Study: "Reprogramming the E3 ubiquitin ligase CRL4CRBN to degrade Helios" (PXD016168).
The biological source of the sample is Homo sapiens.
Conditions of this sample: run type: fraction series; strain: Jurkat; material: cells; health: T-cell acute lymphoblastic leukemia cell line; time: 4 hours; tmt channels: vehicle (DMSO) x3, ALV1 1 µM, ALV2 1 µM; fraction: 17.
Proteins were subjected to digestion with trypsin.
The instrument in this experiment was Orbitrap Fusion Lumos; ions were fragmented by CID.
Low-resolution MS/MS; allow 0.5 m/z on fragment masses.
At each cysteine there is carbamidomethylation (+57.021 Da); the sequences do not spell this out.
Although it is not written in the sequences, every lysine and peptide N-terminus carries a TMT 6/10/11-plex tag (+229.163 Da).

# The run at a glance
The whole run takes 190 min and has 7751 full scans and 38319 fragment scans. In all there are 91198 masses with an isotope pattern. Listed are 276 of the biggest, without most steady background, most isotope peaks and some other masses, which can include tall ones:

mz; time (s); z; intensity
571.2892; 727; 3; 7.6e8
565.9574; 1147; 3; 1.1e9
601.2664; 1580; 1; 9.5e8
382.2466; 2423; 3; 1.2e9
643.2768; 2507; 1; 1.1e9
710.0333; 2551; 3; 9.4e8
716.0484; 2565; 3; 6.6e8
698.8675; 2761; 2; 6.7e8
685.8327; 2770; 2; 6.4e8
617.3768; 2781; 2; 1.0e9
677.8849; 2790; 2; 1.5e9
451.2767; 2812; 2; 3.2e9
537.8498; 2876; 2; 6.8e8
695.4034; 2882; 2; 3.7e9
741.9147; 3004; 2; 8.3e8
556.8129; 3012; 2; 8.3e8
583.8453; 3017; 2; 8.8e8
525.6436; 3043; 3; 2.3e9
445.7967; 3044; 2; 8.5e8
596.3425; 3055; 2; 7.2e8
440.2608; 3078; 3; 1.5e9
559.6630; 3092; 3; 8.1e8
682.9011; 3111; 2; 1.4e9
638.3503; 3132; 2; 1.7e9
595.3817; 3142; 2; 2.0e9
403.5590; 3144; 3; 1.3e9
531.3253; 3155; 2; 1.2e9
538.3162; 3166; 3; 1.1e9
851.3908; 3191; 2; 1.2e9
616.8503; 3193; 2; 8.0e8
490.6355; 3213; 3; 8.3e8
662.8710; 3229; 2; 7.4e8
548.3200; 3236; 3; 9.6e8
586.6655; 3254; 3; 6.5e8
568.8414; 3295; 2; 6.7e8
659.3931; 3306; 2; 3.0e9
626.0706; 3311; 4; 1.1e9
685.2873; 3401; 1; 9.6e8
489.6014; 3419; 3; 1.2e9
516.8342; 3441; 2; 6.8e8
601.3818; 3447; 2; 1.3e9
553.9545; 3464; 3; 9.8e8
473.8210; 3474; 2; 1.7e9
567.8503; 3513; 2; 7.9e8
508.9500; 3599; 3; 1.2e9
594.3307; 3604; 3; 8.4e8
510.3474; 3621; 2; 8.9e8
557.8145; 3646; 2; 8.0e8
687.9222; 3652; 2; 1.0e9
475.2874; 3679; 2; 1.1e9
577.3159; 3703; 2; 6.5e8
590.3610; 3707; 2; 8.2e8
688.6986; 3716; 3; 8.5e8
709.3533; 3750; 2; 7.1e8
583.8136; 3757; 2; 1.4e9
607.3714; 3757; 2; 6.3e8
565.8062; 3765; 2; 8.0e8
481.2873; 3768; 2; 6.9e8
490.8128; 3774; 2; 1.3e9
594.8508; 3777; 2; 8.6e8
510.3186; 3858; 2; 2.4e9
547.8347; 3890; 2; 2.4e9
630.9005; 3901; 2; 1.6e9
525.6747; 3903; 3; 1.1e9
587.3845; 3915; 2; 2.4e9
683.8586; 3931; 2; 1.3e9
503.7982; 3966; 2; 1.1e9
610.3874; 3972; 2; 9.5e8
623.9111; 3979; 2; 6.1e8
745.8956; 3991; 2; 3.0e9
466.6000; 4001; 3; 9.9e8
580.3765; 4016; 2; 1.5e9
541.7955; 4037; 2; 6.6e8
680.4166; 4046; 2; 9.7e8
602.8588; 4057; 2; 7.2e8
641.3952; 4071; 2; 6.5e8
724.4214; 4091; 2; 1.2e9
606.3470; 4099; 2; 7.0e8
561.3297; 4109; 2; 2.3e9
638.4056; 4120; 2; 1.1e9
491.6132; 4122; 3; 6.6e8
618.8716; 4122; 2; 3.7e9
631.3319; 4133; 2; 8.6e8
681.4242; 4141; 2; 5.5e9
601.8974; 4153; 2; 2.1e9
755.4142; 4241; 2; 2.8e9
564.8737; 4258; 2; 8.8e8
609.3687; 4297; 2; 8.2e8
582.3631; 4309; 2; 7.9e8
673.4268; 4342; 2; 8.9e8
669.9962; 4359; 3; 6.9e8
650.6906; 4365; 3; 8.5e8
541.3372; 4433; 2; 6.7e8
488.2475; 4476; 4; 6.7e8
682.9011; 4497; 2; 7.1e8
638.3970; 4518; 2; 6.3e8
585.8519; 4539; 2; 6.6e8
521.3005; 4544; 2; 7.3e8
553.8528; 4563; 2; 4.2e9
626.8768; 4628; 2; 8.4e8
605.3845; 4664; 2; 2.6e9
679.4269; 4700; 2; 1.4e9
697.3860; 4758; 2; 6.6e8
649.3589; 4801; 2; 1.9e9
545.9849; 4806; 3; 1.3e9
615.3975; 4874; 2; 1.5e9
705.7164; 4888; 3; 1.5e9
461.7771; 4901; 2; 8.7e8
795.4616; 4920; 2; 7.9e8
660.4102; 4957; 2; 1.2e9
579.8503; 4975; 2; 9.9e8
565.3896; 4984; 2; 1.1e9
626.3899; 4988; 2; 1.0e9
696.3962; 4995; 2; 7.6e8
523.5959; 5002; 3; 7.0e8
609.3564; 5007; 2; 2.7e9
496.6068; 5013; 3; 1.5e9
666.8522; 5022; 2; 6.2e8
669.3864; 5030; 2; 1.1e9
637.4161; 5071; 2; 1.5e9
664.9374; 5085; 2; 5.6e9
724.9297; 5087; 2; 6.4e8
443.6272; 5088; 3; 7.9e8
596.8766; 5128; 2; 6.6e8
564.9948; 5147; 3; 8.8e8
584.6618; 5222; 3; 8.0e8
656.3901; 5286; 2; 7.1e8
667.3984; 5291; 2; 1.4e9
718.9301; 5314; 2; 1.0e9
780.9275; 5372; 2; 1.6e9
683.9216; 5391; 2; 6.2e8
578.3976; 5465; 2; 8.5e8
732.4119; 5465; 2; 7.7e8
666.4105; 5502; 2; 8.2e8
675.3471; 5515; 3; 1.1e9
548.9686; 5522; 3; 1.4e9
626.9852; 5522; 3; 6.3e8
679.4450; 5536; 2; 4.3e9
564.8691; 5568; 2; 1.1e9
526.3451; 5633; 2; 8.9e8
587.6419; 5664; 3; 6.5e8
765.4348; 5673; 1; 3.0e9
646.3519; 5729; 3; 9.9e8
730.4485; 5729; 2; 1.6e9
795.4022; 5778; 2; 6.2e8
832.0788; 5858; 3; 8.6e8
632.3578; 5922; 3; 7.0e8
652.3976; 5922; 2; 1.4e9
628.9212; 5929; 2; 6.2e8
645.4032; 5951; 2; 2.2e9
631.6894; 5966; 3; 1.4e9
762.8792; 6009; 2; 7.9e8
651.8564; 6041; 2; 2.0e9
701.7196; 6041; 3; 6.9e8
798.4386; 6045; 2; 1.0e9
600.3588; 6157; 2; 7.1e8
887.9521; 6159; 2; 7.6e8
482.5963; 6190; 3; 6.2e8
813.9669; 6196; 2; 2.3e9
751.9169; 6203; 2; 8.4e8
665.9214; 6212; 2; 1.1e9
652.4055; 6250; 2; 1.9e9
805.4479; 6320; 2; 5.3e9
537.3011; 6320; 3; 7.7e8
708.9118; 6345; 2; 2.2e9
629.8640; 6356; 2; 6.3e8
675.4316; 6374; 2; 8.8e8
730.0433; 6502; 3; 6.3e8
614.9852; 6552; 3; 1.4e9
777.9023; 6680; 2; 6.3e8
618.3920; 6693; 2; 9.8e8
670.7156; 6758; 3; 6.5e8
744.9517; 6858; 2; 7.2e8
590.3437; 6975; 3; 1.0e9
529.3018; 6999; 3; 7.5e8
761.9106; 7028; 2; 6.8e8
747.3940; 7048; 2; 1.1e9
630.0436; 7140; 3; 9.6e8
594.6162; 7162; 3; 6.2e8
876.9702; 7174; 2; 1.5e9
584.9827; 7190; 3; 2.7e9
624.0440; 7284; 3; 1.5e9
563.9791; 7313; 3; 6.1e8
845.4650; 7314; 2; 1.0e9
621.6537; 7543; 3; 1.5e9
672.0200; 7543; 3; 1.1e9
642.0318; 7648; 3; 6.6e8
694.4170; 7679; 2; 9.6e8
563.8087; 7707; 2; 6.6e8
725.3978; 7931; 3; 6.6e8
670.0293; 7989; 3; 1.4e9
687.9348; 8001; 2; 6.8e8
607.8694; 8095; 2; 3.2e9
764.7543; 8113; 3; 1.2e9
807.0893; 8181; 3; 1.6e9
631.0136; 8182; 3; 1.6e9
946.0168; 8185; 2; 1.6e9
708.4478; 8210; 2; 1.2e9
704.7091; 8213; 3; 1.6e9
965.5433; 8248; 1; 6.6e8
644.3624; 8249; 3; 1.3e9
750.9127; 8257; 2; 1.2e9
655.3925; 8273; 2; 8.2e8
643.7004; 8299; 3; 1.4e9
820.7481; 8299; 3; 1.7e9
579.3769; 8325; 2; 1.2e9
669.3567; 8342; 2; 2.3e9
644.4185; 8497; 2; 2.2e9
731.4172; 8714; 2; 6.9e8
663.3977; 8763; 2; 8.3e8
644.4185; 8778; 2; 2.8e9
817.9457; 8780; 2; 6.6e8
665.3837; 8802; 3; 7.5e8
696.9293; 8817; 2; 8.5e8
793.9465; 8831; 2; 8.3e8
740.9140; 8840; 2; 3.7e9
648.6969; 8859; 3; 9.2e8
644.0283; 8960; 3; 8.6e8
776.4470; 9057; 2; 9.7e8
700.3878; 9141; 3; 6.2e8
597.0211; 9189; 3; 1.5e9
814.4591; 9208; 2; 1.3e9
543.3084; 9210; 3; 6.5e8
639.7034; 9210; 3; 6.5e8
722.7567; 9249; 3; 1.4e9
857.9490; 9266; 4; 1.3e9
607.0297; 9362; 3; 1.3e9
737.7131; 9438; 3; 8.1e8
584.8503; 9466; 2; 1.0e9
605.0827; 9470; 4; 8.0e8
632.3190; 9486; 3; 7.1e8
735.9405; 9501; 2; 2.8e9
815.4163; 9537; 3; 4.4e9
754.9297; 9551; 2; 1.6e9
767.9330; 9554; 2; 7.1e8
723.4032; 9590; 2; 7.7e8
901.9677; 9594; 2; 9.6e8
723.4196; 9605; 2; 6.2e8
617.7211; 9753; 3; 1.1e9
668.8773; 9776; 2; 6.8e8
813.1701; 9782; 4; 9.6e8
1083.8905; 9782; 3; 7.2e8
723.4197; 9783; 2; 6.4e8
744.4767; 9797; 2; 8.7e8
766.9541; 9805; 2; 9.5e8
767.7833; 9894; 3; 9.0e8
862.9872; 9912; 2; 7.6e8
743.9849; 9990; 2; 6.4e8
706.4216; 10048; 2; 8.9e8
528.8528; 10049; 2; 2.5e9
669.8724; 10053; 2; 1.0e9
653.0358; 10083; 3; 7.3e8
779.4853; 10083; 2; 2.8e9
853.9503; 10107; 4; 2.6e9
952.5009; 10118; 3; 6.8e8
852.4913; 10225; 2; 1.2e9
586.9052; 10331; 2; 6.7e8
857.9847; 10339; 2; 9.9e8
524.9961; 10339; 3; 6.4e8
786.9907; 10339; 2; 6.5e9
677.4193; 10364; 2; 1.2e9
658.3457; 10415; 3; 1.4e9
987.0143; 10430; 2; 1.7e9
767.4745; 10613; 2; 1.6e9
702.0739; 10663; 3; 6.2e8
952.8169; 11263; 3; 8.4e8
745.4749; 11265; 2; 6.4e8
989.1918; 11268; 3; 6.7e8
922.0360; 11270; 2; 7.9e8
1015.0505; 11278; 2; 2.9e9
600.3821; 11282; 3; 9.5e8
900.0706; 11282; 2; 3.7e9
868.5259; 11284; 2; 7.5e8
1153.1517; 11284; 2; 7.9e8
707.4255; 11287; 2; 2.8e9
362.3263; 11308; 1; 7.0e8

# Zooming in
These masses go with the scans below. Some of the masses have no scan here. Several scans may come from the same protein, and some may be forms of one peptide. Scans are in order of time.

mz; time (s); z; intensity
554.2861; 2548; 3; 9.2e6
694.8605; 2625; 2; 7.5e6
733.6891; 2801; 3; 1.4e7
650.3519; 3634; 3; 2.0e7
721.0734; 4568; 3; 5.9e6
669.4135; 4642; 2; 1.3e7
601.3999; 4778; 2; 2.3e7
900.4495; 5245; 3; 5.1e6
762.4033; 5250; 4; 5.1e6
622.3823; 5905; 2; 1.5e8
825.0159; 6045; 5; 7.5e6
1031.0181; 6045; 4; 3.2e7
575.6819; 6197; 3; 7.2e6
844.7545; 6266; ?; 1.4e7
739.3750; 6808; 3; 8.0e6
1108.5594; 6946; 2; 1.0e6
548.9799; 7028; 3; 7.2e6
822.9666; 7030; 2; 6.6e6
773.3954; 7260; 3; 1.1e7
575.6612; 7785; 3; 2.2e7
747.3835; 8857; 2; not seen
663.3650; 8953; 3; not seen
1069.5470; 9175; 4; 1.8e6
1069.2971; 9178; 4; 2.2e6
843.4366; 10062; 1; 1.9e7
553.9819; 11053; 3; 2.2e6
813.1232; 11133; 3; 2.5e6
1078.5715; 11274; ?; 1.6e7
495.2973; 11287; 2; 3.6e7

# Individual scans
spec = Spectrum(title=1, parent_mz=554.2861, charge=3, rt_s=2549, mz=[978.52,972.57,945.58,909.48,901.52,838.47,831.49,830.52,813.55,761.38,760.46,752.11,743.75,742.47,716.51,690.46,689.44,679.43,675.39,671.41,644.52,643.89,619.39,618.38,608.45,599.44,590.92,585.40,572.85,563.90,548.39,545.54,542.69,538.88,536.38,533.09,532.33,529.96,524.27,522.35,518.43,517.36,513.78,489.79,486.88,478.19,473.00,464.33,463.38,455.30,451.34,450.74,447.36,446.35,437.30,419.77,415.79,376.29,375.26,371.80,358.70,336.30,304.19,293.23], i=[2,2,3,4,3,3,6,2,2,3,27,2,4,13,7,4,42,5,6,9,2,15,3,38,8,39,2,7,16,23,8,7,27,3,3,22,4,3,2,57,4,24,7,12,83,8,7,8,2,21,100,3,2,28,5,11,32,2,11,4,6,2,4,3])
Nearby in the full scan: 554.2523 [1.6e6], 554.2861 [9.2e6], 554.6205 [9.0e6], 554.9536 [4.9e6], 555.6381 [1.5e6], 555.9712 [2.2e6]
Ion assignments: 304.19 [y2], 375.26 [y3], 446.35 [y4], 517.36 [y5], 618.38 [y6], 689.44 [y7], 760.46 [y8], 831.49 [y9], 945.58 [y10], 538.88 [y11 2+], 585.40 [b3], 293.23 [b3 2+], 716.51 [b4], 830.52 [b5], 415.79 [b5 2+], 901.52 [b6], 451.34 [b6 2+], 972.57 [b7], 486.88 [b7 2+], 522.35 [b8 2+], 572.85 [b9 2+], 608.45 [b10 2+], 643.89 [b11 2+], 679.43 [b12 2+], 742.47 [y8-H2O], 464.33 [y10-H2O 2+], 563.90 [b9-H2O 2+], 599.44 [b10-H2O 2+], 376.29 [y3 isotope], 447.36 [y4 isotope], 518.43 [y5 isotope], 619.39 [y6 isotope], 690.46 [y7 isotope], 761.38 [y8 isotope]
Proposed sequence: HFAMNAAATAAAER
Assignment confidence: 99%
Protein: Angiomotin-like protein 1 (AMOTL1, Q8IY63)

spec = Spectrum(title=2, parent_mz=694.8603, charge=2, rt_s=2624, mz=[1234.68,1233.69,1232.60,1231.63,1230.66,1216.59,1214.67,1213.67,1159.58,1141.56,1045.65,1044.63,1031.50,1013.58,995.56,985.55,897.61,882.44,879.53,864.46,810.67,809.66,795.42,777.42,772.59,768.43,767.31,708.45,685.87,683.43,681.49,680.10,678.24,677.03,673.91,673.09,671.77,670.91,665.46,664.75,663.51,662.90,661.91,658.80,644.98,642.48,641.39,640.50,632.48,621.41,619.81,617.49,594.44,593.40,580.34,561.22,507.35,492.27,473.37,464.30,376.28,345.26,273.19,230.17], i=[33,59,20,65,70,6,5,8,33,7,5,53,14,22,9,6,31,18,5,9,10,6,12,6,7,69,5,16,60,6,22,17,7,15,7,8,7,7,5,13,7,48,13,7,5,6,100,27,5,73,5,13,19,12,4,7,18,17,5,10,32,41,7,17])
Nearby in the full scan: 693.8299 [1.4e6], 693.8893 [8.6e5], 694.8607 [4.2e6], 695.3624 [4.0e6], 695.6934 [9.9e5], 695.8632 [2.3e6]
Ion assignments: 376.28 [y1], 507.35 [y2], 594.44 [y3], 681.49 [y4], 768.43 [y5], 897.61 [y6], 1044.63 [y7], 345.26 [b1], 492.27 [b2], 621.41 [b3], 708.45 [b4], 795.42 [b5], 882.44 [b6], 1013.58 [b7], 663.51 [y4-H2O], 879.53 [y6-H2O], 777.42 [b5-H2O], 864.46 [b6-H2O], 995.56 [b7-H2O], 464.30 [a2], 593.40 [a3], 985.55 [a7], 685.87 [precursor-H2O 2+], 1045.65 [y7 isotope]
Proposed sequence: DFESSSMK
Assignment confidence: 99%
Protein: E3 ubiquitin-protein ligase RBBP6 (RBBP6, Q7Z6E9)

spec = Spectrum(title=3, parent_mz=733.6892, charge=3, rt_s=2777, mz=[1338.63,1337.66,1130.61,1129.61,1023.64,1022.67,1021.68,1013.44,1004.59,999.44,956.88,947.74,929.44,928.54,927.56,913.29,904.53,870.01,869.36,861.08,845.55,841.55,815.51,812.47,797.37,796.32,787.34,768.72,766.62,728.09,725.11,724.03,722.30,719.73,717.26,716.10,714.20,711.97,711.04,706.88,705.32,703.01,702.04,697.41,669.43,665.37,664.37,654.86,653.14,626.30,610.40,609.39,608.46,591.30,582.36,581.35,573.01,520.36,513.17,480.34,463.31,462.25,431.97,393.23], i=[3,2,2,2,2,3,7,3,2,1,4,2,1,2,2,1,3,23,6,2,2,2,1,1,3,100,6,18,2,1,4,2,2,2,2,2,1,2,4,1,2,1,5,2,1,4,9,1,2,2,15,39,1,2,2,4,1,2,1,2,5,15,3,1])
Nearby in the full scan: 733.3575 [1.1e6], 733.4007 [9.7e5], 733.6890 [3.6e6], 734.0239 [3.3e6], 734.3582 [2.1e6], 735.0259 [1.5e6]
Ion assignments: 462.25 [y4], 664.37 [y6], 796.32 [y14 2+], 480.34 [b2], 609.39 [b3], 711.04 [b10 2+], 768.72 [b11 2+], 869.36 [b13 2+], 591.30 [b3-H2O], 845.55 [b5-NH3], 702.04 [b10-H2O 2+], 581.35 [a3], 463.31 [y4 isotope], 610.40 [b3 isotope], 665.37 [y6 isotope]
Proposed sequence: YSEPRPWSSTDSDSSLR
Assignment confidence: 99%
Protein: R3H domain-containing protein 1 (R3HDM1, Q15032)

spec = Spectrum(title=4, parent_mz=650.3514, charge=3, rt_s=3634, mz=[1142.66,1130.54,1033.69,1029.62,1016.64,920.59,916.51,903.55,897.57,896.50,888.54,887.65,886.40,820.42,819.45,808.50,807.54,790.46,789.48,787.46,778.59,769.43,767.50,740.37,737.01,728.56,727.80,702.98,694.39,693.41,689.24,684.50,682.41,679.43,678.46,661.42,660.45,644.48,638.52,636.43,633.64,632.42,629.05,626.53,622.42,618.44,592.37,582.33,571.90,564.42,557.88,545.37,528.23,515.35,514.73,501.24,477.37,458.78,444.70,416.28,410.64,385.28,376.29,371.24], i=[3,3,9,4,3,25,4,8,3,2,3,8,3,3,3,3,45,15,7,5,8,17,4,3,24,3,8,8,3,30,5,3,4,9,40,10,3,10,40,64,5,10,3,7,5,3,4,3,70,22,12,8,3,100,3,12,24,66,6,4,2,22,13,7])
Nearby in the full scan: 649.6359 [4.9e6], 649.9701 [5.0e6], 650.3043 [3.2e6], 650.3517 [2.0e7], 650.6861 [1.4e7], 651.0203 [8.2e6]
Ion assignments: 376.29 [y1], 477.37 [y2], 564.42 [y3], 678.46 [y4], 807.54 [y5], 920.59 [y6], 1033.69 [y7], 702.98 [y10 2+], 767.50 [y11 2+], 416.28 [b2], 545.37 [b3], 632.42 [b4], 769.43 [b5], 385.28 [b5 2+], 916.51 [b6], 458.78 [b6 2+], 1029.62 [b7], 515.35 [b7 2+], 1142.66 [b8], 571.90 [b8 2+], 636.43 [b9 2+], 693.41 [b10 2+], 737.01 [b11 2+], 787.46 [b12 2+], 660.45 [y4-H2O], 661.42 [y4-NH3], 789.48 [y5-H2O], 790.46 [y5-NH3], 903.55 [y6-NH3], 1016.64 [y7-NH3], 778.59 [b12-H2O 2+], 644.48 [precursor-H2O 3+], 679.43 [y4 isotope], 808.50 [y5 isotope]
Proposed sequence: ADESHFLIENSTK
Assignment confidence: 99%
Protein: DNA topoisomerase 2-binding protein 1 (TOPBP1, Q92547)

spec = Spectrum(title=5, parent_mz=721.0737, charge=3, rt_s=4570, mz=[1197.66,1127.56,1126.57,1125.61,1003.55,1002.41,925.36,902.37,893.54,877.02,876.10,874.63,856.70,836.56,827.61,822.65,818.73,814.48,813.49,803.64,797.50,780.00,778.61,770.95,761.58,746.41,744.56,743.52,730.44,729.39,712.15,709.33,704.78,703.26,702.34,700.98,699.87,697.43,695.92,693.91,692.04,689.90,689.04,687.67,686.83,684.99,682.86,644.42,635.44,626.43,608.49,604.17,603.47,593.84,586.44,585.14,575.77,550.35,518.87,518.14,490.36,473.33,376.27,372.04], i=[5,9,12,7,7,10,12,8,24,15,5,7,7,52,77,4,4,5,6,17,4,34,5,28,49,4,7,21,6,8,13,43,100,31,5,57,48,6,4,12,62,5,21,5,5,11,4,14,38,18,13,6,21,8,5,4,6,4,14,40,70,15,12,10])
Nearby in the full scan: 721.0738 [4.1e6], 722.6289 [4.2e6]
Ion assignments: 376.27 [y1], 490.36 [y2], 603.47 [y3], 704.78 [y4], 761.58 [y5], 874.63 [y6], 682.86 [y11 2+], 797.50 [b5], 925.36 [b6], 550.35 [b8 2+], 593.84 [b9 2+], 644.42 [b10 2+], 700.98 [b11 2+], 729.39 [b12 2+], 780.00 [b13 2+], 836.56 [b14 2+], 893.54 [b15 2+], 473.33 [y2-NH3], 586.44 [y3-NH3], 743.52 [y5-H2O], 856.70 [y6-H2O], 635.44 [b10-H2O 2+], 692.04 [b11-H2O 2+], 770.95 [b13-H2O 2+], 827.61 [b14-H2O 2+]
Proposed sequence: HM(ox)IGLQSSSTLGTLNK
Assignment confidence: 99%
Protein: ATPase PAAT (PAAT, Q9H8K7)

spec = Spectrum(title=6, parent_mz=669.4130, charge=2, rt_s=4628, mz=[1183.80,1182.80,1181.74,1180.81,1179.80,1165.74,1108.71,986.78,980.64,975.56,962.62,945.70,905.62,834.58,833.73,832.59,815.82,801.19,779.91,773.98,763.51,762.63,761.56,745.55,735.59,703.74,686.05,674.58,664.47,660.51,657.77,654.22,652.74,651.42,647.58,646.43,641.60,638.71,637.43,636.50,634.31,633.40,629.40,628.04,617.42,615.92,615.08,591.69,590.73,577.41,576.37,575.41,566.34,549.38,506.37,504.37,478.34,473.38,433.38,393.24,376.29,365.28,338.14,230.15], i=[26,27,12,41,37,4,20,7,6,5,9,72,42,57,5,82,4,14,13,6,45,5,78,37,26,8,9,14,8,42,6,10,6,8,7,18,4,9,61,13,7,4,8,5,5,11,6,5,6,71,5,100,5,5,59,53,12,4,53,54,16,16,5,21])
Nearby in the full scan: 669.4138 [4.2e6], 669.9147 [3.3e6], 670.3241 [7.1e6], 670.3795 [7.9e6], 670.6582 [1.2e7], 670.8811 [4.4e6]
Ion assignments: 376.29 [y1], 433.38 [y2], 504.37 [y3], 575.41 [y4], 674.58 [y5], 761.56 [y6], 832.59 [y7], 945.70 [y8], 473.38 [y8 2+], 393.24 [b1], 506.37 [b2], 577.41 [b3], 664.47 [b4], 763.51 [b5], 834.58 [b6], 905.62 [b7], 962.62 [b8], 646.43 [b4-H2O], 745.55 [b5-H2O], 365.28 [a1], 478.34 [a2], 549.38 [a3], 660.51 [precursor-H2O 2+], 576.37 [y4 isotope], 647.58 [b4-H2O isotope], 762.63 [y6 isotope], 833.73 [y7 isotope]
Proposed sequence: YLASVAAGK
Assignment confidence: 99%
Protein: DNA topoisomerase 2-binding protein 1 (TOPBP1, Q92547)

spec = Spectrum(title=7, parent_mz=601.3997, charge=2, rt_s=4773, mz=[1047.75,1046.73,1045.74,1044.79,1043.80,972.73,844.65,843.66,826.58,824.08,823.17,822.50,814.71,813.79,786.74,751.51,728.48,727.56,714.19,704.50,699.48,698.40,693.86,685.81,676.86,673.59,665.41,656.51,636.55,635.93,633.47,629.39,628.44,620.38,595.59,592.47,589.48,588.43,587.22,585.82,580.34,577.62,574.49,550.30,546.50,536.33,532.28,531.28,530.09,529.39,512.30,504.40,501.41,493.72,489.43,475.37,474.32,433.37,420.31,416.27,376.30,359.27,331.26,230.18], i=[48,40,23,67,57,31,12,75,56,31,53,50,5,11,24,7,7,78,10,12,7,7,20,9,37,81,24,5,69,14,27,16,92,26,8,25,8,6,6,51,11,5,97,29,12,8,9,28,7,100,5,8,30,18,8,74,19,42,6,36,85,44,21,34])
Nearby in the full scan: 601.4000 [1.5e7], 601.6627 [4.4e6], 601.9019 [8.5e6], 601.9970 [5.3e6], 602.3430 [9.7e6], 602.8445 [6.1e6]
Ion assignments: 376.30 [y1], 475.37 [y2], 574.49 [y3], 673.59 [y4], 786.74 [y5], 843.66 [y6], 359.27 [b1], 416.27 [b2], 529.39 [b3], 628.44 [b4], 727.56 [b5], 826.58 [b6], 656.51 [y4-NH3], 512.30 [b3-NH3], 331.26 [a1], 501.41 [a3], 699.48 [a5], 592.47 [precursor-H2O 2+], 629.39 [b4 isotope], 728.48 [b5 isotope], 844.65 [y6 isotope]
Proposed sequence: EGLVVVK
Assignment confidence: 99%
Protein: Phosphoinositide 3-kinase regulatory subunit 4 (PIK3R4, Q99570)

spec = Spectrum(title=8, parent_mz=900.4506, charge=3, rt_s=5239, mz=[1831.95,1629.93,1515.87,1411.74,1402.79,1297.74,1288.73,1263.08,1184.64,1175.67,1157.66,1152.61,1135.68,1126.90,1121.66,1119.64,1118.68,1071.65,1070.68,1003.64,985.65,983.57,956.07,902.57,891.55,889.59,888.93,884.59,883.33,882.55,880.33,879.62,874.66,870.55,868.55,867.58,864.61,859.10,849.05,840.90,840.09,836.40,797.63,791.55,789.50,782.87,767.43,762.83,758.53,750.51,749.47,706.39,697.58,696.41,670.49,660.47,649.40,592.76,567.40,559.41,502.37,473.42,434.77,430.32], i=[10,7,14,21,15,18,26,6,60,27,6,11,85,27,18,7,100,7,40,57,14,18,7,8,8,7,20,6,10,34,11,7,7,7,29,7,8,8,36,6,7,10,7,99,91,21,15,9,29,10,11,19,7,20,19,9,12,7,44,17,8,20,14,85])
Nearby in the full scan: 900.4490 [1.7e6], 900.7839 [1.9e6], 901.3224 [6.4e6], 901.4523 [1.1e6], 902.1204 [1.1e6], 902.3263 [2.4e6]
Ion assignments: 430.32 [y4], 567.40 [y5], 696.41 [y6], 767.43 [y7], 868.55 [y8], 434.77 [y8 2+], 983.57 [y9], 1070.68 [y10], 1184.64 [y11], 592.76 [y11 2+], 1297.74 [y12], 649.40 [y12 2+], 1411.74 [y13], 706.39 [y13 2+], 762.83 [y14 2+], 791.55 [y15 2+], 849.05 [y16 2+], 956.07 [y18 2+], 559.41 [b3], 660.47 [b4], 789.50 [b5], 902.57 [b6], 1003.64 [b7], 502.37 [b7 2+], 1118.68 [b8], 1175.67 [b9], 1288.73 [b10], 1402.79 [b11], 1515.87 [b12], 758.53 [b12 2+], 1629.93 [b13], 859.10 [b14 2+], 1831.95 [b15], 1263.08 [b22 2+], 840.09 [y16-H2O 2+], 884.59 [b6-H2O], 985.65 [b7-H2O], 1157.66 [b9-H2O], 874.66 [a6], 749.47 [y7-H2O or b12-H2O 2+], 1135.68 [y21 2+ or b19 2+], 697.58 [y6 isotope], 1071.65 [y10 isotope], 1119.64 [b8 isotope]
Proposed sequence: SLETEITN(deam)GINLNSDTAEHPGTR
Assignment confidence: 99%
Protein: DNA topoisomerase 2-binding protein 1 (TOPBP1, Q92547)

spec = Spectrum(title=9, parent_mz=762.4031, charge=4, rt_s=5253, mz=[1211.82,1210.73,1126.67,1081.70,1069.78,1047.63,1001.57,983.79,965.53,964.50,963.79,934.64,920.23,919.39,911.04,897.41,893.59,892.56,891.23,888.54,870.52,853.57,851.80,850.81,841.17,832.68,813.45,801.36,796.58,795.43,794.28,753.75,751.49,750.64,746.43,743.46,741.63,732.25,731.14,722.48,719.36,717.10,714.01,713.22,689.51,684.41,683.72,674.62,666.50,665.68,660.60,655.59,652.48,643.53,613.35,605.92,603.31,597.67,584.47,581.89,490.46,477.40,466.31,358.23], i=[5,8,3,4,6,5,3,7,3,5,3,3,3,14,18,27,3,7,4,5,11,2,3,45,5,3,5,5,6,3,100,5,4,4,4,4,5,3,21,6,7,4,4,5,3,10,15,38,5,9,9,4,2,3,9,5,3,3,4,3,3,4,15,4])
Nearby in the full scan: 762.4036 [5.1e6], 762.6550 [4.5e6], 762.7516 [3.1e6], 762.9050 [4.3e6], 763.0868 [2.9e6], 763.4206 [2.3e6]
Ion assignments: 490.46 [y3], 794.28 [y13 2+], 850.81 [y14 2+], 919.39 [y15 2+], 613.35 [y15 3+], 983.79 [y16 2+], 897.41 [y23 3+], 358.23 [b1], 584.47 [b3], 796.58 [b5], 1081.70 [b8], 1210.73 [b9], 674.62 [b10 2+], 731.14 [b11 2+], 841.17 [b13 2+], 665.68 [b10-H2O 2+ or b4-H2O], 683.72 [b4 or y11 2+], 1211.82 [b9 isotope]
Proposed sequence: QPEVLNGNEHLGYGFNRPYAAGGK
Assignment confidence: 99%
Protein: Serine-rich coiled-coil domain-containing protein 2 (CCSER2, Q9H7U1)

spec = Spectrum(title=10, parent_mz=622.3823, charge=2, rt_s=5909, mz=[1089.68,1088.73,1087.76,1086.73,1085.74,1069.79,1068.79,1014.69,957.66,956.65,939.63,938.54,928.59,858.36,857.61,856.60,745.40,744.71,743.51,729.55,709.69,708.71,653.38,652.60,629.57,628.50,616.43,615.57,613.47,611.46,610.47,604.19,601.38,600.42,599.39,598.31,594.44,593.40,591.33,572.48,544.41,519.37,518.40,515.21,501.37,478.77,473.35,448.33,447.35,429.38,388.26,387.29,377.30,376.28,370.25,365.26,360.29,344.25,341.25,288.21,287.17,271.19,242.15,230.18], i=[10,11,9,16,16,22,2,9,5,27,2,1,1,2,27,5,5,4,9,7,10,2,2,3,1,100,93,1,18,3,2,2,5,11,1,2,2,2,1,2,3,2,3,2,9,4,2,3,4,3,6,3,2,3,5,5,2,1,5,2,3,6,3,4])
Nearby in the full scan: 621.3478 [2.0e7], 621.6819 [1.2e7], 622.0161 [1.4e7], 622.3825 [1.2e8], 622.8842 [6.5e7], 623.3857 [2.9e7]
Ion assignments: 387.29 [y3], 628.50 [y5], 743.51 [y6], 856.60 [y7], 287.17 [b1], 388.26 [b2], 501.37 [b3], 616.43 [b4], 729.55 [b5], 857.61 [b6], 956.65 [b7], 1069.79 [b8], 271.19 [y2-NH3], 611.46 [y5-NH3], 360.29 [a2], 613.47 [precursor-H2O 2+], 629.57 [y5 isotope]
Proposed sequence: GTLDLQVIR
Assignment confidence: 99%
Protein: Spindlin interactor and repressor of chromatin-binding protein (SPINDOC, Q9BUA3)

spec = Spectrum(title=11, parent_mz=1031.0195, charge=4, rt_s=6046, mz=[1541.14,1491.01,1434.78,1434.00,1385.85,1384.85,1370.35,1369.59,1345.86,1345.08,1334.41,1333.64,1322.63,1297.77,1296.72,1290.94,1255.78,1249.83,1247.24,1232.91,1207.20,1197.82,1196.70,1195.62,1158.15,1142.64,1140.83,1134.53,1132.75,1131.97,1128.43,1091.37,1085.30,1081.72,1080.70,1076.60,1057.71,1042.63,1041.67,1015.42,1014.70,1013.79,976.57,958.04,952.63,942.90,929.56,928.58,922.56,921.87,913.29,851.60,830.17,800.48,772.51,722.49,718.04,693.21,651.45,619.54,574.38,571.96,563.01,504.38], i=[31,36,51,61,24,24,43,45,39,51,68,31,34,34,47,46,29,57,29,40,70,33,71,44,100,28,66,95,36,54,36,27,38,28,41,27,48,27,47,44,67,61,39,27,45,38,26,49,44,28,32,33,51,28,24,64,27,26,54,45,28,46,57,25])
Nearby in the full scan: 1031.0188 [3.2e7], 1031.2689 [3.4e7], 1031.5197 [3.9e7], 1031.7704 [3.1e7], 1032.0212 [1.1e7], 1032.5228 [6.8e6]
Ion assignments: 504.38 [y2], 651.45 [y3], 722.49 [y4], 851.60 [y5], 952.63 [y6], 1080.70 [y7], 1195.62 [y8], 1296.72 [y9], 830.17 [y12 2+], 1131.97 [y19 2+], 1333.64 [y23 2+], 1369.59 [y24 2+], 1434.00 [y25 2+], 1541.14 [y27 2+], 574.38 [b4], 800.48 [b6], 928.58 [b7], 1041.67 [b8], 1142.64 [b9], 1255.78 [b10], 1384.85 [b11], 693.21 [b11 2+], 1345.08 [b25 2+], 976.57 [b27 3+], 929.56 [b7 isotope], 1042.63 [b8 isotope], 1081.72 [y7 isotope], 1297.77 [y9 isotope], 1385.85 [b11 isotope]
Proposed sequence: LSSGPEQITLEASSTEGHPGAPSPQHTDQTEAFQK
Assignment confidence: 99%
Protein: Pyridoxal-dependent decarboxylase domain-containing protein 1 (PDXDC1, Q6P996)

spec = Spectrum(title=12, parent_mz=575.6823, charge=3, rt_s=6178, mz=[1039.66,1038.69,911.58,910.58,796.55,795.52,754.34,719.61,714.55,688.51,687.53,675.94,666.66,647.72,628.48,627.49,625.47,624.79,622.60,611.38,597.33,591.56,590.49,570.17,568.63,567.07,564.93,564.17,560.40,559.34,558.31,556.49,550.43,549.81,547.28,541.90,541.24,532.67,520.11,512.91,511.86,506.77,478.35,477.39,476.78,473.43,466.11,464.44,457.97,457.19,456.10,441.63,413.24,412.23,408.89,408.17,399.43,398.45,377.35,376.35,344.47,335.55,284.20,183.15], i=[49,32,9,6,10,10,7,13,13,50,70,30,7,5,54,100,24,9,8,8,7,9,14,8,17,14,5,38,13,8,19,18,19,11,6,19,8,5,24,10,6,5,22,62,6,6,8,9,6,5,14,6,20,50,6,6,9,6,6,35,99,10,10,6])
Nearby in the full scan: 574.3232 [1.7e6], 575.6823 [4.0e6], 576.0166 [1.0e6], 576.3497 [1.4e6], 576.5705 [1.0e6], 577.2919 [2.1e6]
Ion assignments: 376.35 [y1], 477.39 [y2], 590.49 [y3], 687.53 [y4], 344.47 [y4 2+], 466.11 [y6 2+], 549.81 [y8 2+], 627.49 [b4], 795.52 [b6], 398.45 [b6 2+], 910.58 [b7], 456.10 [b7 2+], 1038.69 [b8], 520.11 [b8 2+], 568.63 [b9 2+], 624.79 [b10 2+], 377.35 [y1 isotope], 478.35 [y2 isotope], 628.48 [b4 isotope]
Proposed sequence: GINIPADQPITK
Assignment confidence: 99%
Protein: Serine-protein kinase ATM (ATM, Q13315)

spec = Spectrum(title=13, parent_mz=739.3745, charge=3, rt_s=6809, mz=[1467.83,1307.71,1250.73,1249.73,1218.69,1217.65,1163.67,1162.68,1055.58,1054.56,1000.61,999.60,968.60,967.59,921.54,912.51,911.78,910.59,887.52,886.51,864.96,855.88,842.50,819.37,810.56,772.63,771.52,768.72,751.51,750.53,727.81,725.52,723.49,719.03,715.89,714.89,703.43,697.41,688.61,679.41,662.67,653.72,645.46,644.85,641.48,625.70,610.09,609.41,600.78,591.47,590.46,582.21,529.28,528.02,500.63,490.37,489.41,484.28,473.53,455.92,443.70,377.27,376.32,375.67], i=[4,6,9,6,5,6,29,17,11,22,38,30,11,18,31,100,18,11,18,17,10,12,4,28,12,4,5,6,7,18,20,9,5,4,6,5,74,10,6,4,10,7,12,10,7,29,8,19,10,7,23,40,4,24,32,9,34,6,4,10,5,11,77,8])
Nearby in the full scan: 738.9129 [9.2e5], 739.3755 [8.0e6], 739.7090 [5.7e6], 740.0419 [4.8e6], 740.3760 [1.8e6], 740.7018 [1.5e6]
Ion assignments: 376.32 [y1], 489.41 [y2], 590.46 [y3], 750.53 [y4], 910.59 [y5], 455.92 [y5 2+], 967.59 [y6], 484.28 [y6 2+], 1054.56 [y7], 528.02 [y7 2+], 1217.65 [y8], 609.41 [y8 2+], 723.49 [y10 2+], 529.28 [b3], 771.52 [b6], 886.51 [b7], 999.60 [b8], 500.63 [b8 2+], 1162.68 [b9], 582.21 [b9 2+], 1249.73 [b10], 625.70 [b10 2+], 644.85 [b11-H2O 2+], 377.27 [y1 isotope], 490.37 [y2 isotope], 591.47 [y3 isotope], 751.51 [y4 isotope], 968.60 [y6 isotope], 1055.58 [y7 isotope], 1218.69 [y8 isotope]
Proposed sequence: AS(fo)LNGADIYSGCCTLK
Assignment confidence: 80%
Protein: Heterogeneous nuclear ribonucleoprotein L (HNRNPL, P14866), if the peptide is right

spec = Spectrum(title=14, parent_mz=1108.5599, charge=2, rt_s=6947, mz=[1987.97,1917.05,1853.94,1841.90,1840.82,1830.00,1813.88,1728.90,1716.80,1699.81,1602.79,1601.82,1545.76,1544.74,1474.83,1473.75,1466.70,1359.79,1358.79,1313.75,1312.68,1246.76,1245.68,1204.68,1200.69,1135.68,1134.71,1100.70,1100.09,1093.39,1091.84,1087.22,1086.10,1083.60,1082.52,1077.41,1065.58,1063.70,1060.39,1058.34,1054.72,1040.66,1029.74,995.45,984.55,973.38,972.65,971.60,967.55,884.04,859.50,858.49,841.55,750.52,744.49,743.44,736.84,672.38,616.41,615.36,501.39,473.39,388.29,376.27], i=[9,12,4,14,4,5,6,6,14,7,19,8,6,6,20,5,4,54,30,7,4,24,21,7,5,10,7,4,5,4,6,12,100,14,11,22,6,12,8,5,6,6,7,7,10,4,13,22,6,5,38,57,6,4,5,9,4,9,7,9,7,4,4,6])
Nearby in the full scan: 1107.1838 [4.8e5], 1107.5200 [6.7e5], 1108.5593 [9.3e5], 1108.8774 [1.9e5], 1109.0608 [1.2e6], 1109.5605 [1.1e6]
Ion assignments: 376.27 [y1], 750.52 [y4], 967.55 [y6], 1082.52 [y7], 1245.68 [y8], 1358.79 [y9], 1473.75 [y10], 1544.74 [y11], 1601.82 [y12], 388.29 [b2], 501.39 [b3], 615.36 [b4], 672.38 [b5], 743.44 [b6], 858.49 [b7], 971.60 [b8], 1134.71 [b9], 1466.70 [b12], 1840.82 [b15], 1065.58 [y7-NH3], 841.55 [b7-NH3], 473.39 [a3], 1699.81 [a14], 744.49 [b6 isotope], 859.50 [b7 isotope], 972.65 [b8 isotope], 1545.76 [y11 isotope]
Proposed sequence: ASLNGADIYS(fo)GCCTLK
Assignment confidence: 80%
Protein: Heterogeneous nuclear ribonucleoprotein L (HNRNPL, P14866), if the peptide is right

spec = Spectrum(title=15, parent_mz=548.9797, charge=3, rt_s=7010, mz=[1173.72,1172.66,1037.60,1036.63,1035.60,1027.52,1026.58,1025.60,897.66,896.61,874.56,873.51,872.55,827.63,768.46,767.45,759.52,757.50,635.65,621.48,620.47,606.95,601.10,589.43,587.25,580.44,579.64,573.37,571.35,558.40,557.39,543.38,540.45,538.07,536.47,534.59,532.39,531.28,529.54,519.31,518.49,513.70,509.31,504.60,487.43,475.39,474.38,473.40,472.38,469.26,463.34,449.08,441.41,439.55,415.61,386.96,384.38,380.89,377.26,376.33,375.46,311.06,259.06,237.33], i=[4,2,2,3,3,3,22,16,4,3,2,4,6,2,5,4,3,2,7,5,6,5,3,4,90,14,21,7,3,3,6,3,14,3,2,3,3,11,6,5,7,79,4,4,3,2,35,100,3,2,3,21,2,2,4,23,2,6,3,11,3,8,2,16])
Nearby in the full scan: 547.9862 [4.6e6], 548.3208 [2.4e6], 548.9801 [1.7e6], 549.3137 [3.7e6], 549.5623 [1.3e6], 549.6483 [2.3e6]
Ion assignments: 376.33 [y1], 473.40 [y2], 237.33 [y2 2+], 620.47 [y3], 557.39 [b3], 767.45 [b5], 384.38 [b5 2+], 896.61 [b6], 449.08 [b6 2+], 1025.60 [b7], 513.70 [b7 2+], 1172.66 [b8], 587.25 [b8 2+], 377.26 [y1 isotope], 474.38 [y2 isotope], 558.40 [b3 isotope]
Proposed sequence: TPEPLEEFPK
Assignment confidence: 99%
Protein: Myb-related protein B (MYBL2, P10244)

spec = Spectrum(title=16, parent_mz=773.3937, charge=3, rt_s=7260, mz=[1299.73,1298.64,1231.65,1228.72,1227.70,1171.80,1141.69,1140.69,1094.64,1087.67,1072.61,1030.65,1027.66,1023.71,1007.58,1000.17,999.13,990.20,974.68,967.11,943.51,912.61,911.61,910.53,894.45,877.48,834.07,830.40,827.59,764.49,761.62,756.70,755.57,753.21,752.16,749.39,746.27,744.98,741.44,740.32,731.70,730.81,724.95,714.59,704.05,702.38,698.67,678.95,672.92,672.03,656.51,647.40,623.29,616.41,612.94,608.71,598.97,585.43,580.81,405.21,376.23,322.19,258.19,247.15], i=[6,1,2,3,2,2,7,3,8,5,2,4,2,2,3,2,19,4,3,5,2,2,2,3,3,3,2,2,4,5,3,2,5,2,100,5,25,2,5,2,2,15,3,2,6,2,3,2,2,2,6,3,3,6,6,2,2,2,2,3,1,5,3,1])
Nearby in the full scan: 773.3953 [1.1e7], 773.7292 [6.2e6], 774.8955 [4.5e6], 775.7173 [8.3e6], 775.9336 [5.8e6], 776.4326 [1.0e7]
Ion assignments: 322.19 [y2], 894.45 [y7], 1007.58 [y8], 1094.64 [y9], 1231.65 [y10], 746.27 [y12 2+], 585.43 [b3], 698.67 [b4], 827.59 [b5], 974.68 [b6], 1087.67 [b7], 612.94 [b8 2+], 656.51 [b9 2+], 834.07 [b12 2+], 999.13 [b15 2+], 749.39 [y6-NH3]
Proposed sequence: EILLEM(ox)IHSIQNSQDM(ox)R
Assignment confidence: 99%
Protein: BAG family molecular chaperone regulator 2 (BAG2, O95816)

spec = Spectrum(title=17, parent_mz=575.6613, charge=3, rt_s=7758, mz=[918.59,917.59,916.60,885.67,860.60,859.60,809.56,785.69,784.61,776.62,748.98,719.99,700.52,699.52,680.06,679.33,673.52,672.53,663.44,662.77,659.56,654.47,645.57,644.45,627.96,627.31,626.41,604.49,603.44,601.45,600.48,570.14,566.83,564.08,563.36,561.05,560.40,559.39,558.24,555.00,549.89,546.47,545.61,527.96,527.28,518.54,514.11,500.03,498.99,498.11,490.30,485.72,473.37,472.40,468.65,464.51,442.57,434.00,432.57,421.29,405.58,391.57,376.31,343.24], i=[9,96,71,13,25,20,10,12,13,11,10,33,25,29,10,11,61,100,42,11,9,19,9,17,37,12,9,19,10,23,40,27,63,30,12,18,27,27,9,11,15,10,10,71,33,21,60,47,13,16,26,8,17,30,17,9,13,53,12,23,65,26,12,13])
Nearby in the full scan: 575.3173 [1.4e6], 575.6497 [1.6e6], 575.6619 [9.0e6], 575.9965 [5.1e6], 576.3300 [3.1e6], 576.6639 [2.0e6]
Ion assignments: 600.48 [y5], 699.52 [y6], 859.60 [y7], 916.60 [y8], 527.28 [y9 2+], 343.24 [b1], 559.39 [b3], 672.53 [b4], 809.56 [b5], 405.58 [b5 2+], 434.00 [b6 2+], 514.11 [b7 2+], 563.36 [b8 2+], 472.40 [y4 or b2]
Proposed sequence: LESLHGCVQALLR
Assignment confidence: 99%
Protein: Lysine-specific demethylase 6B (KDM6B, O15054)

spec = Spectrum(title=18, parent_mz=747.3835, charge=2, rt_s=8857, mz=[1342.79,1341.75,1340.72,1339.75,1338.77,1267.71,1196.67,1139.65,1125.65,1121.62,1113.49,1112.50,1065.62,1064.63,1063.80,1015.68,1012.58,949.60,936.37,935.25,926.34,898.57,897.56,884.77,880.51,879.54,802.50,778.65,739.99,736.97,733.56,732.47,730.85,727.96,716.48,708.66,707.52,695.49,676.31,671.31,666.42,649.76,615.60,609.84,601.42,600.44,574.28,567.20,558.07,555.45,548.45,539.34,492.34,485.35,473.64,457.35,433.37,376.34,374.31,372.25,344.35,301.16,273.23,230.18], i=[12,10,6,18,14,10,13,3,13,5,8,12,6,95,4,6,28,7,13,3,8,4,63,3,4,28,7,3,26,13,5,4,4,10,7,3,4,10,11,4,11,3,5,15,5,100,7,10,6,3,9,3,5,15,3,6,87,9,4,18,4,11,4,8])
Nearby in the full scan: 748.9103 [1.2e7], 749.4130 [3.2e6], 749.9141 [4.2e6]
Ion assignments: no assignments
Proposed sequence: unknown

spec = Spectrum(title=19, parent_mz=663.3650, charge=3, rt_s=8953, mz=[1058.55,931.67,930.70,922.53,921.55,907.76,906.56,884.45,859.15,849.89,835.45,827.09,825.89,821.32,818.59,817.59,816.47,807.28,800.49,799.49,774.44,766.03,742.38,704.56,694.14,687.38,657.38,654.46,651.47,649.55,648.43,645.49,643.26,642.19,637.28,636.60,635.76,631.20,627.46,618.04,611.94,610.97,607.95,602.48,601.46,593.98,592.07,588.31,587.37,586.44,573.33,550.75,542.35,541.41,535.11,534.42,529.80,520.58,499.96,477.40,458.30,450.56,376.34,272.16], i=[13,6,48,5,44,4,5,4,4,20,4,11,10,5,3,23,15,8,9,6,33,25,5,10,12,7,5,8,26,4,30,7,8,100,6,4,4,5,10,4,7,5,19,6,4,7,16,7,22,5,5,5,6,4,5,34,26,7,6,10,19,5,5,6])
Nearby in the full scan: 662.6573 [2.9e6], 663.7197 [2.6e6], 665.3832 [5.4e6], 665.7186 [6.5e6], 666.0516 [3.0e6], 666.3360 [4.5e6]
Ion assignments: 272.16 [y2], 458.30 [y4], 573.33 [y5], 687.38 [y6], 774.44 [y7], 921.55 [y8], 1058.55 [y9], 529.80 [y9 2+], 586.44 [y10 2+], 541.41 [b3], 704.56 [b4], 817.59 [b5], 930.70 [b6], 534.42 [b7 2+], 607.95 [b8 2+], 651.47 [b9 2+], 766.03 [b11 2+], 859.15 [b13 2+], 800.49 [b12-H2O 2+], 818.59 [b5 isotope], 922.53 [y8 isotope], 931.67 [b6 isotope]
Proposed sequence: ITPYLLHFSNDSVPR
Assignment confidence: 99%
Protein: Phosphoinositide 3-kinase regulatory subunit 4 (PIK3R4, Q99570)

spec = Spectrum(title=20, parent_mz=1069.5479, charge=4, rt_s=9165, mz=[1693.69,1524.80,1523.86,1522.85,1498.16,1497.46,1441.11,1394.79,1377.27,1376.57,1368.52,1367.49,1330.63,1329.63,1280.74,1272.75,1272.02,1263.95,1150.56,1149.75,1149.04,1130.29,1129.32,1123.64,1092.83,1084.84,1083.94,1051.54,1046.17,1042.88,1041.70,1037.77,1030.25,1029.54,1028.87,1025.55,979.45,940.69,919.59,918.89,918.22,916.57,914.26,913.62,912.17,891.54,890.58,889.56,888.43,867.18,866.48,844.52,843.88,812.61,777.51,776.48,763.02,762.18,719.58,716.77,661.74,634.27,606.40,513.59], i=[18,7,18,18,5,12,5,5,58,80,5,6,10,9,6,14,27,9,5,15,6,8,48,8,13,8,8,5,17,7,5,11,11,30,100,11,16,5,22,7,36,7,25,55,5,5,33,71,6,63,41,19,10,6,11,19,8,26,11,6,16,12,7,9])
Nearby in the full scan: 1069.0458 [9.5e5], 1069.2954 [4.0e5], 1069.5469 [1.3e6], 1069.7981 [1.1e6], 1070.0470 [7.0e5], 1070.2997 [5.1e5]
Ion assignments: 1025.55 [y8], 513.59 [y8 2+], 661.74 [y11 2+], 866.48 [y15 2+], 1028.87 [y18 2+], 1092.83 [y19 2+], 1263.95 [y22 2+], 1376.57 [y24 2+], 918.22 [y24 3+], 1497.46 [y26 2+], 1129.32 [y29 3+], 606.40 [b4], 719.58 [b5], 776.48 [b6], 889.56 [b7], 1149.75 [b9], 1280.74 [b10], 1394.79 [b11], 1522.85 [b12], 762.18 [b12 2+], 1272.02 [b21 2+], 777.51 [b6 isotope], 890.58 [b7 isotope], 1150.56 [b9 isotope], 1523.86 [b12 isotope]
Proposed sequence: AYAALGLPYMNQPQTQLQPQVPGQQPAQPQTHQQMR as its M+2 isotope
Assignment confidence: 75%
Protein: CREB-binding protein (CREBBP, Q92793), if the peptide is right

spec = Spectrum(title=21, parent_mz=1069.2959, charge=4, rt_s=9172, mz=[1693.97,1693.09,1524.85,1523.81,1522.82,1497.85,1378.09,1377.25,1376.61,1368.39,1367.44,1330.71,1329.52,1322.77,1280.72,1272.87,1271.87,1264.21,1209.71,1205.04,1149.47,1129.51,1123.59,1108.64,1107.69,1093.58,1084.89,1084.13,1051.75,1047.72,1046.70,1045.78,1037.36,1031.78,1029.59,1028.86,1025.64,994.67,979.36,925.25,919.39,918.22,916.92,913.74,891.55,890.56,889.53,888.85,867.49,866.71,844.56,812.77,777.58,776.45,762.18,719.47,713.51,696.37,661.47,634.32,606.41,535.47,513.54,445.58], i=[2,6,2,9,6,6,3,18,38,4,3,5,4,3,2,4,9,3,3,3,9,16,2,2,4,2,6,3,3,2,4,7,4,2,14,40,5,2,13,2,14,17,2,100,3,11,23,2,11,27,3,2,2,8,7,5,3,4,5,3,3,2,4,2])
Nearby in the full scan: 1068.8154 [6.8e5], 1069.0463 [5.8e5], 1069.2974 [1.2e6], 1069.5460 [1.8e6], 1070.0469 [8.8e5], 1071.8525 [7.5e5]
Ion assignments: 1025.64 [y8], 661.47 [y11 2+], 866.71 [y15 2+], 1028.86 [y18 2+], 1376.61 [y24 2+], 918.22 [y24 3+], 606.41 [b4], 719.47 [b5], 776.45 [b6], 889.53 [b7], 1280.72 [b10], 1522.82 [b12], 1271.87 [b21 2+], 777.58 [b6 isotope], 890.56 [b7 isotope]
Proposed sequence: AYAALGLPYMNQPQTQLQPQVPGQQPAQPQTHQQMR as its M+1 isotope
Assignment confidence: 30%
Runners-up: AYAALGLPYMNQPQTQLQPQVPGQQPAQ(deam)PQTHQQMR (prob. 20%); AYAALGLPYMNQPQTQLQPQVPGQ(deam)QPAQPQTHQQMR (prob. 10%); AYAALGLPYMNQPQTQLQPQVPGQQ(deam)PAQPQTHQQMR (prob. 10%)
Protein: CREB-binding protein (CREBBP, Q92793), if the peptide is right

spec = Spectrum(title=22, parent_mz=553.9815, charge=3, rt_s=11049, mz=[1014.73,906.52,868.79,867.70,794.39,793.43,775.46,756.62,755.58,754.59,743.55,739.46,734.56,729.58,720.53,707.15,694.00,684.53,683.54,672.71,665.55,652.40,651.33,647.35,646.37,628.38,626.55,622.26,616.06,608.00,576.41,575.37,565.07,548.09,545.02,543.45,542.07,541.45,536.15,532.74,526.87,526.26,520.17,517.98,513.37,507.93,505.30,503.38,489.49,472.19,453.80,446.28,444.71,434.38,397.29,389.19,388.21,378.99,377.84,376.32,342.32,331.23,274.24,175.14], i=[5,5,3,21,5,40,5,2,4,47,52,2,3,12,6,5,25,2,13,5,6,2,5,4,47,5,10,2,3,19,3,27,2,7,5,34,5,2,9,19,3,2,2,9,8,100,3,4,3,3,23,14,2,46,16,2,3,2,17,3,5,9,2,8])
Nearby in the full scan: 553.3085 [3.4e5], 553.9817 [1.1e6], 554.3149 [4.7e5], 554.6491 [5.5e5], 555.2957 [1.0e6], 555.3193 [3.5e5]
Ion assignments: 175.14 [y1], 274.24 [y2], 331.23 [y3], 446.28 [y4], 575.37 [y5], 646.37 [y6], 793.43 [y7], 397.29 [y7 2+], 906.52 [y8], 453.80 [y8 2+], 489.49 [y9 2+], 517.98 [y10 2+], 513.37 [b3], 626.55 [b4], 683.54 [b5], 754.59 [b6], 377.84 [b6 2+], 867.70 [b7], 434.38 [b7 2+], 1014.73 [b8], 507.93 [b8 2+], 543.45 [b9 2+], 608.00 [b10 2+], 694.00 [b12 2+], 743.55 [b13 2+], 628.38 [y6-H2O], 775.46 [y7-H2O], 576.41 [y5 isotope], 647.35 [y6 isotope], 684.53 [b5 isotope], 755.58 [b6 isotope], 794.39 [y7 isotope], 868.79 [b7 isotope]
Proposed sequence: LGLLGALM(ox)AEDGVR
Assignment confidence: 99%
Protein: Sentrin-specific protease 3 (SENP3, Q9H4L4)

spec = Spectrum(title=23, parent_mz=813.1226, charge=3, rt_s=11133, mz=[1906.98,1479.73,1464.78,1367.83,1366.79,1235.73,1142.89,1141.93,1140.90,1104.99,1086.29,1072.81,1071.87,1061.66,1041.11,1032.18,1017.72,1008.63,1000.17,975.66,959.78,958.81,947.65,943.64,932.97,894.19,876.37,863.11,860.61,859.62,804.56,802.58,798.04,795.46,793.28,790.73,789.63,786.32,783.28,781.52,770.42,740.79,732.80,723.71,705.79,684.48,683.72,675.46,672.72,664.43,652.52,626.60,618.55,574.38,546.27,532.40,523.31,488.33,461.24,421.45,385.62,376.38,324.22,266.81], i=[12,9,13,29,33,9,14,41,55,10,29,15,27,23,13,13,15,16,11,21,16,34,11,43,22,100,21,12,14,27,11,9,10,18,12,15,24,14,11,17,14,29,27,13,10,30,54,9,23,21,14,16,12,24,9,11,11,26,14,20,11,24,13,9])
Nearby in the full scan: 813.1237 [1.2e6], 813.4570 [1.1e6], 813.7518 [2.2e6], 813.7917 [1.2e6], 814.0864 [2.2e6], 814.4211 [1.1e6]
Ion assignments: 376.38 [y1], 532.40 [y2], 266.81 [y2 2+], 324.22 [y3 2+], 1366.79 [y9], 683.72 [y9 2+], 1479.73 [y10], 740.79 [y10 2+], 876.37 [y13 2+], 932.97 [y14 2+], 1017.72 [y16 2+], 461.24 [b3], 574.38 [b4], 859.62 [b7], 958.81 [b8], 1071.87 [b9], 1008.63 [y16-H2O 2+], 860.61 [b7 isotope], 959.78 [b8 isotope], 1072.81 [b9 isotope], 1367.83 [y9 isotope]
Proposed sequence: SSGILTAVLPCLAYDDRK
Assignment confidence: 99%
Protein: Protein VAC14 homolog (VAC14, Q08AM6)

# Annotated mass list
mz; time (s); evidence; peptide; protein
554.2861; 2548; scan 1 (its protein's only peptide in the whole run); HFAMNAAATAAAER; AMOTL1 (rests on one peptide)
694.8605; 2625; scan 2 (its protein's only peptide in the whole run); DFESSSMK; RBBP6 (rests on one peptide)
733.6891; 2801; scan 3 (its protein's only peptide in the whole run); YSEPRPWSSTDSDSSLR; R3HDM1 (rests on one peptide)
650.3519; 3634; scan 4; ADESHFLIENSTK; TOPBP1
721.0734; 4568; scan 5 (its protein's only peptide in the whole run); HM(ox)IGLQSSSTLGTLNK; PAAT (rests on one peptide)
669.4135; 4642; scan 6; YLASVAAGK; TOPBP1
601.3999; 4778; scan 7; EGLVVVK; PIK3R4
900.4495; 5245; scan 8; SLETEITN(deam)GINLNSDTAEHPGTR; TOPBP1
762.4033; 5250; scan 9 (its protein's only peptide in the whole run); QPEVLNGNEHLGYGFNRPYAAGGK; CCSER2 (rests on one peptide)
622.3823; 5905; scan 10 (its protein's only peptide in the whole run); GTLDLQVIR; SPINDOC (rests on one peptide)
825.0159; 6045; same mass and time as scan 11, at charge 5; LSSGPEQITLEASSTEGHPGAPSPQHTDQTEAFQK; PDXDC1
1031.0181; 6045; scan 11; LSSGPEQITLEASSTEGHPGAPSPQHTDQTEAFQK; PDXDC1
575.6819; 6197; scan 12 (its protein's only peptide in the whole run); GINIPADQPITK; ATM (rests on one peptide)
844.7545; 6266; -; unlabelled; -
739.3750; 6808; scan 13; AS(fo)LNGADIYSGCCTLK (uncertain); HNRNPL, if the peptide is right
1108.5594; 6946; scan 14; ASLNGADIYS(fo)GCCTLK (uncertain); HNRNPL, if the peptide is right
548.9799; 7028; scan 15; TPEPLEEFPK; MYBL2
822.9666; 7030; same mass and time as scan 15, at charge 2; TPEPLEEFPK; MYBL2
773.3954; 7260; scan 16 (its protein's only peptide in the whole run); EILLEM(ox)IHSIQNSQDM(ox)R; BAG2 (rests on one peptide)
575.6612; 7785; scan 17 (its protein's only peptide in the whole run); LESLHGCVQALLR; KDM6B (rests on one peptide)
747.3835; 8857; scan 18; unlabelled; -
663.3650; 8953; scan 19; ITPYLLHFSNDSVPR; PIK3R4
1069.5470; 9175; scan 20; AYAALGLPYMNQPQTQLQPQVPGQQPAQPQTHQQMR as its M+2 isotope (uncertain); CREBBP, if the peptide is right
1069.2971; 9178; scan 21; AYAALGLPYMNQPQTQLQPQVPGQQPAQPQTHQQMR as its M+1 isotope (only a guess); CREBBP, if the peptide is right
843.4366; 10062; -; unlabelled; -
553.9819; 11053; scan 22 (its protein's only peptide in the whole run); LGLLGALM(ox)AEDGVR; SENP3 (rests on one peptide)
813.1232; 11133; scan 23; SSGILTAVLPCLAYDDRK; VAC14
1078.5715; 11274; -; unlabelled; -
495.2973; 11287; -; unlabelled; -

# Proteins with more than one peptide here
- Scans 4, 6 and 8: 3 peptides of DNA topoisomerase 2-binding protein 1 (TOPBP1, Q92547). These scans cover residues 731-743, 747-769 and 1318-1326 of its 1522 residues.
- Scans 7 and 19: 2 peptides of Phosphoinositide 3-kinase regulatory subunit 4 (PIK3R4, Q99570). These scans cover residues 47-53 and 418-432 of its 1358 residues.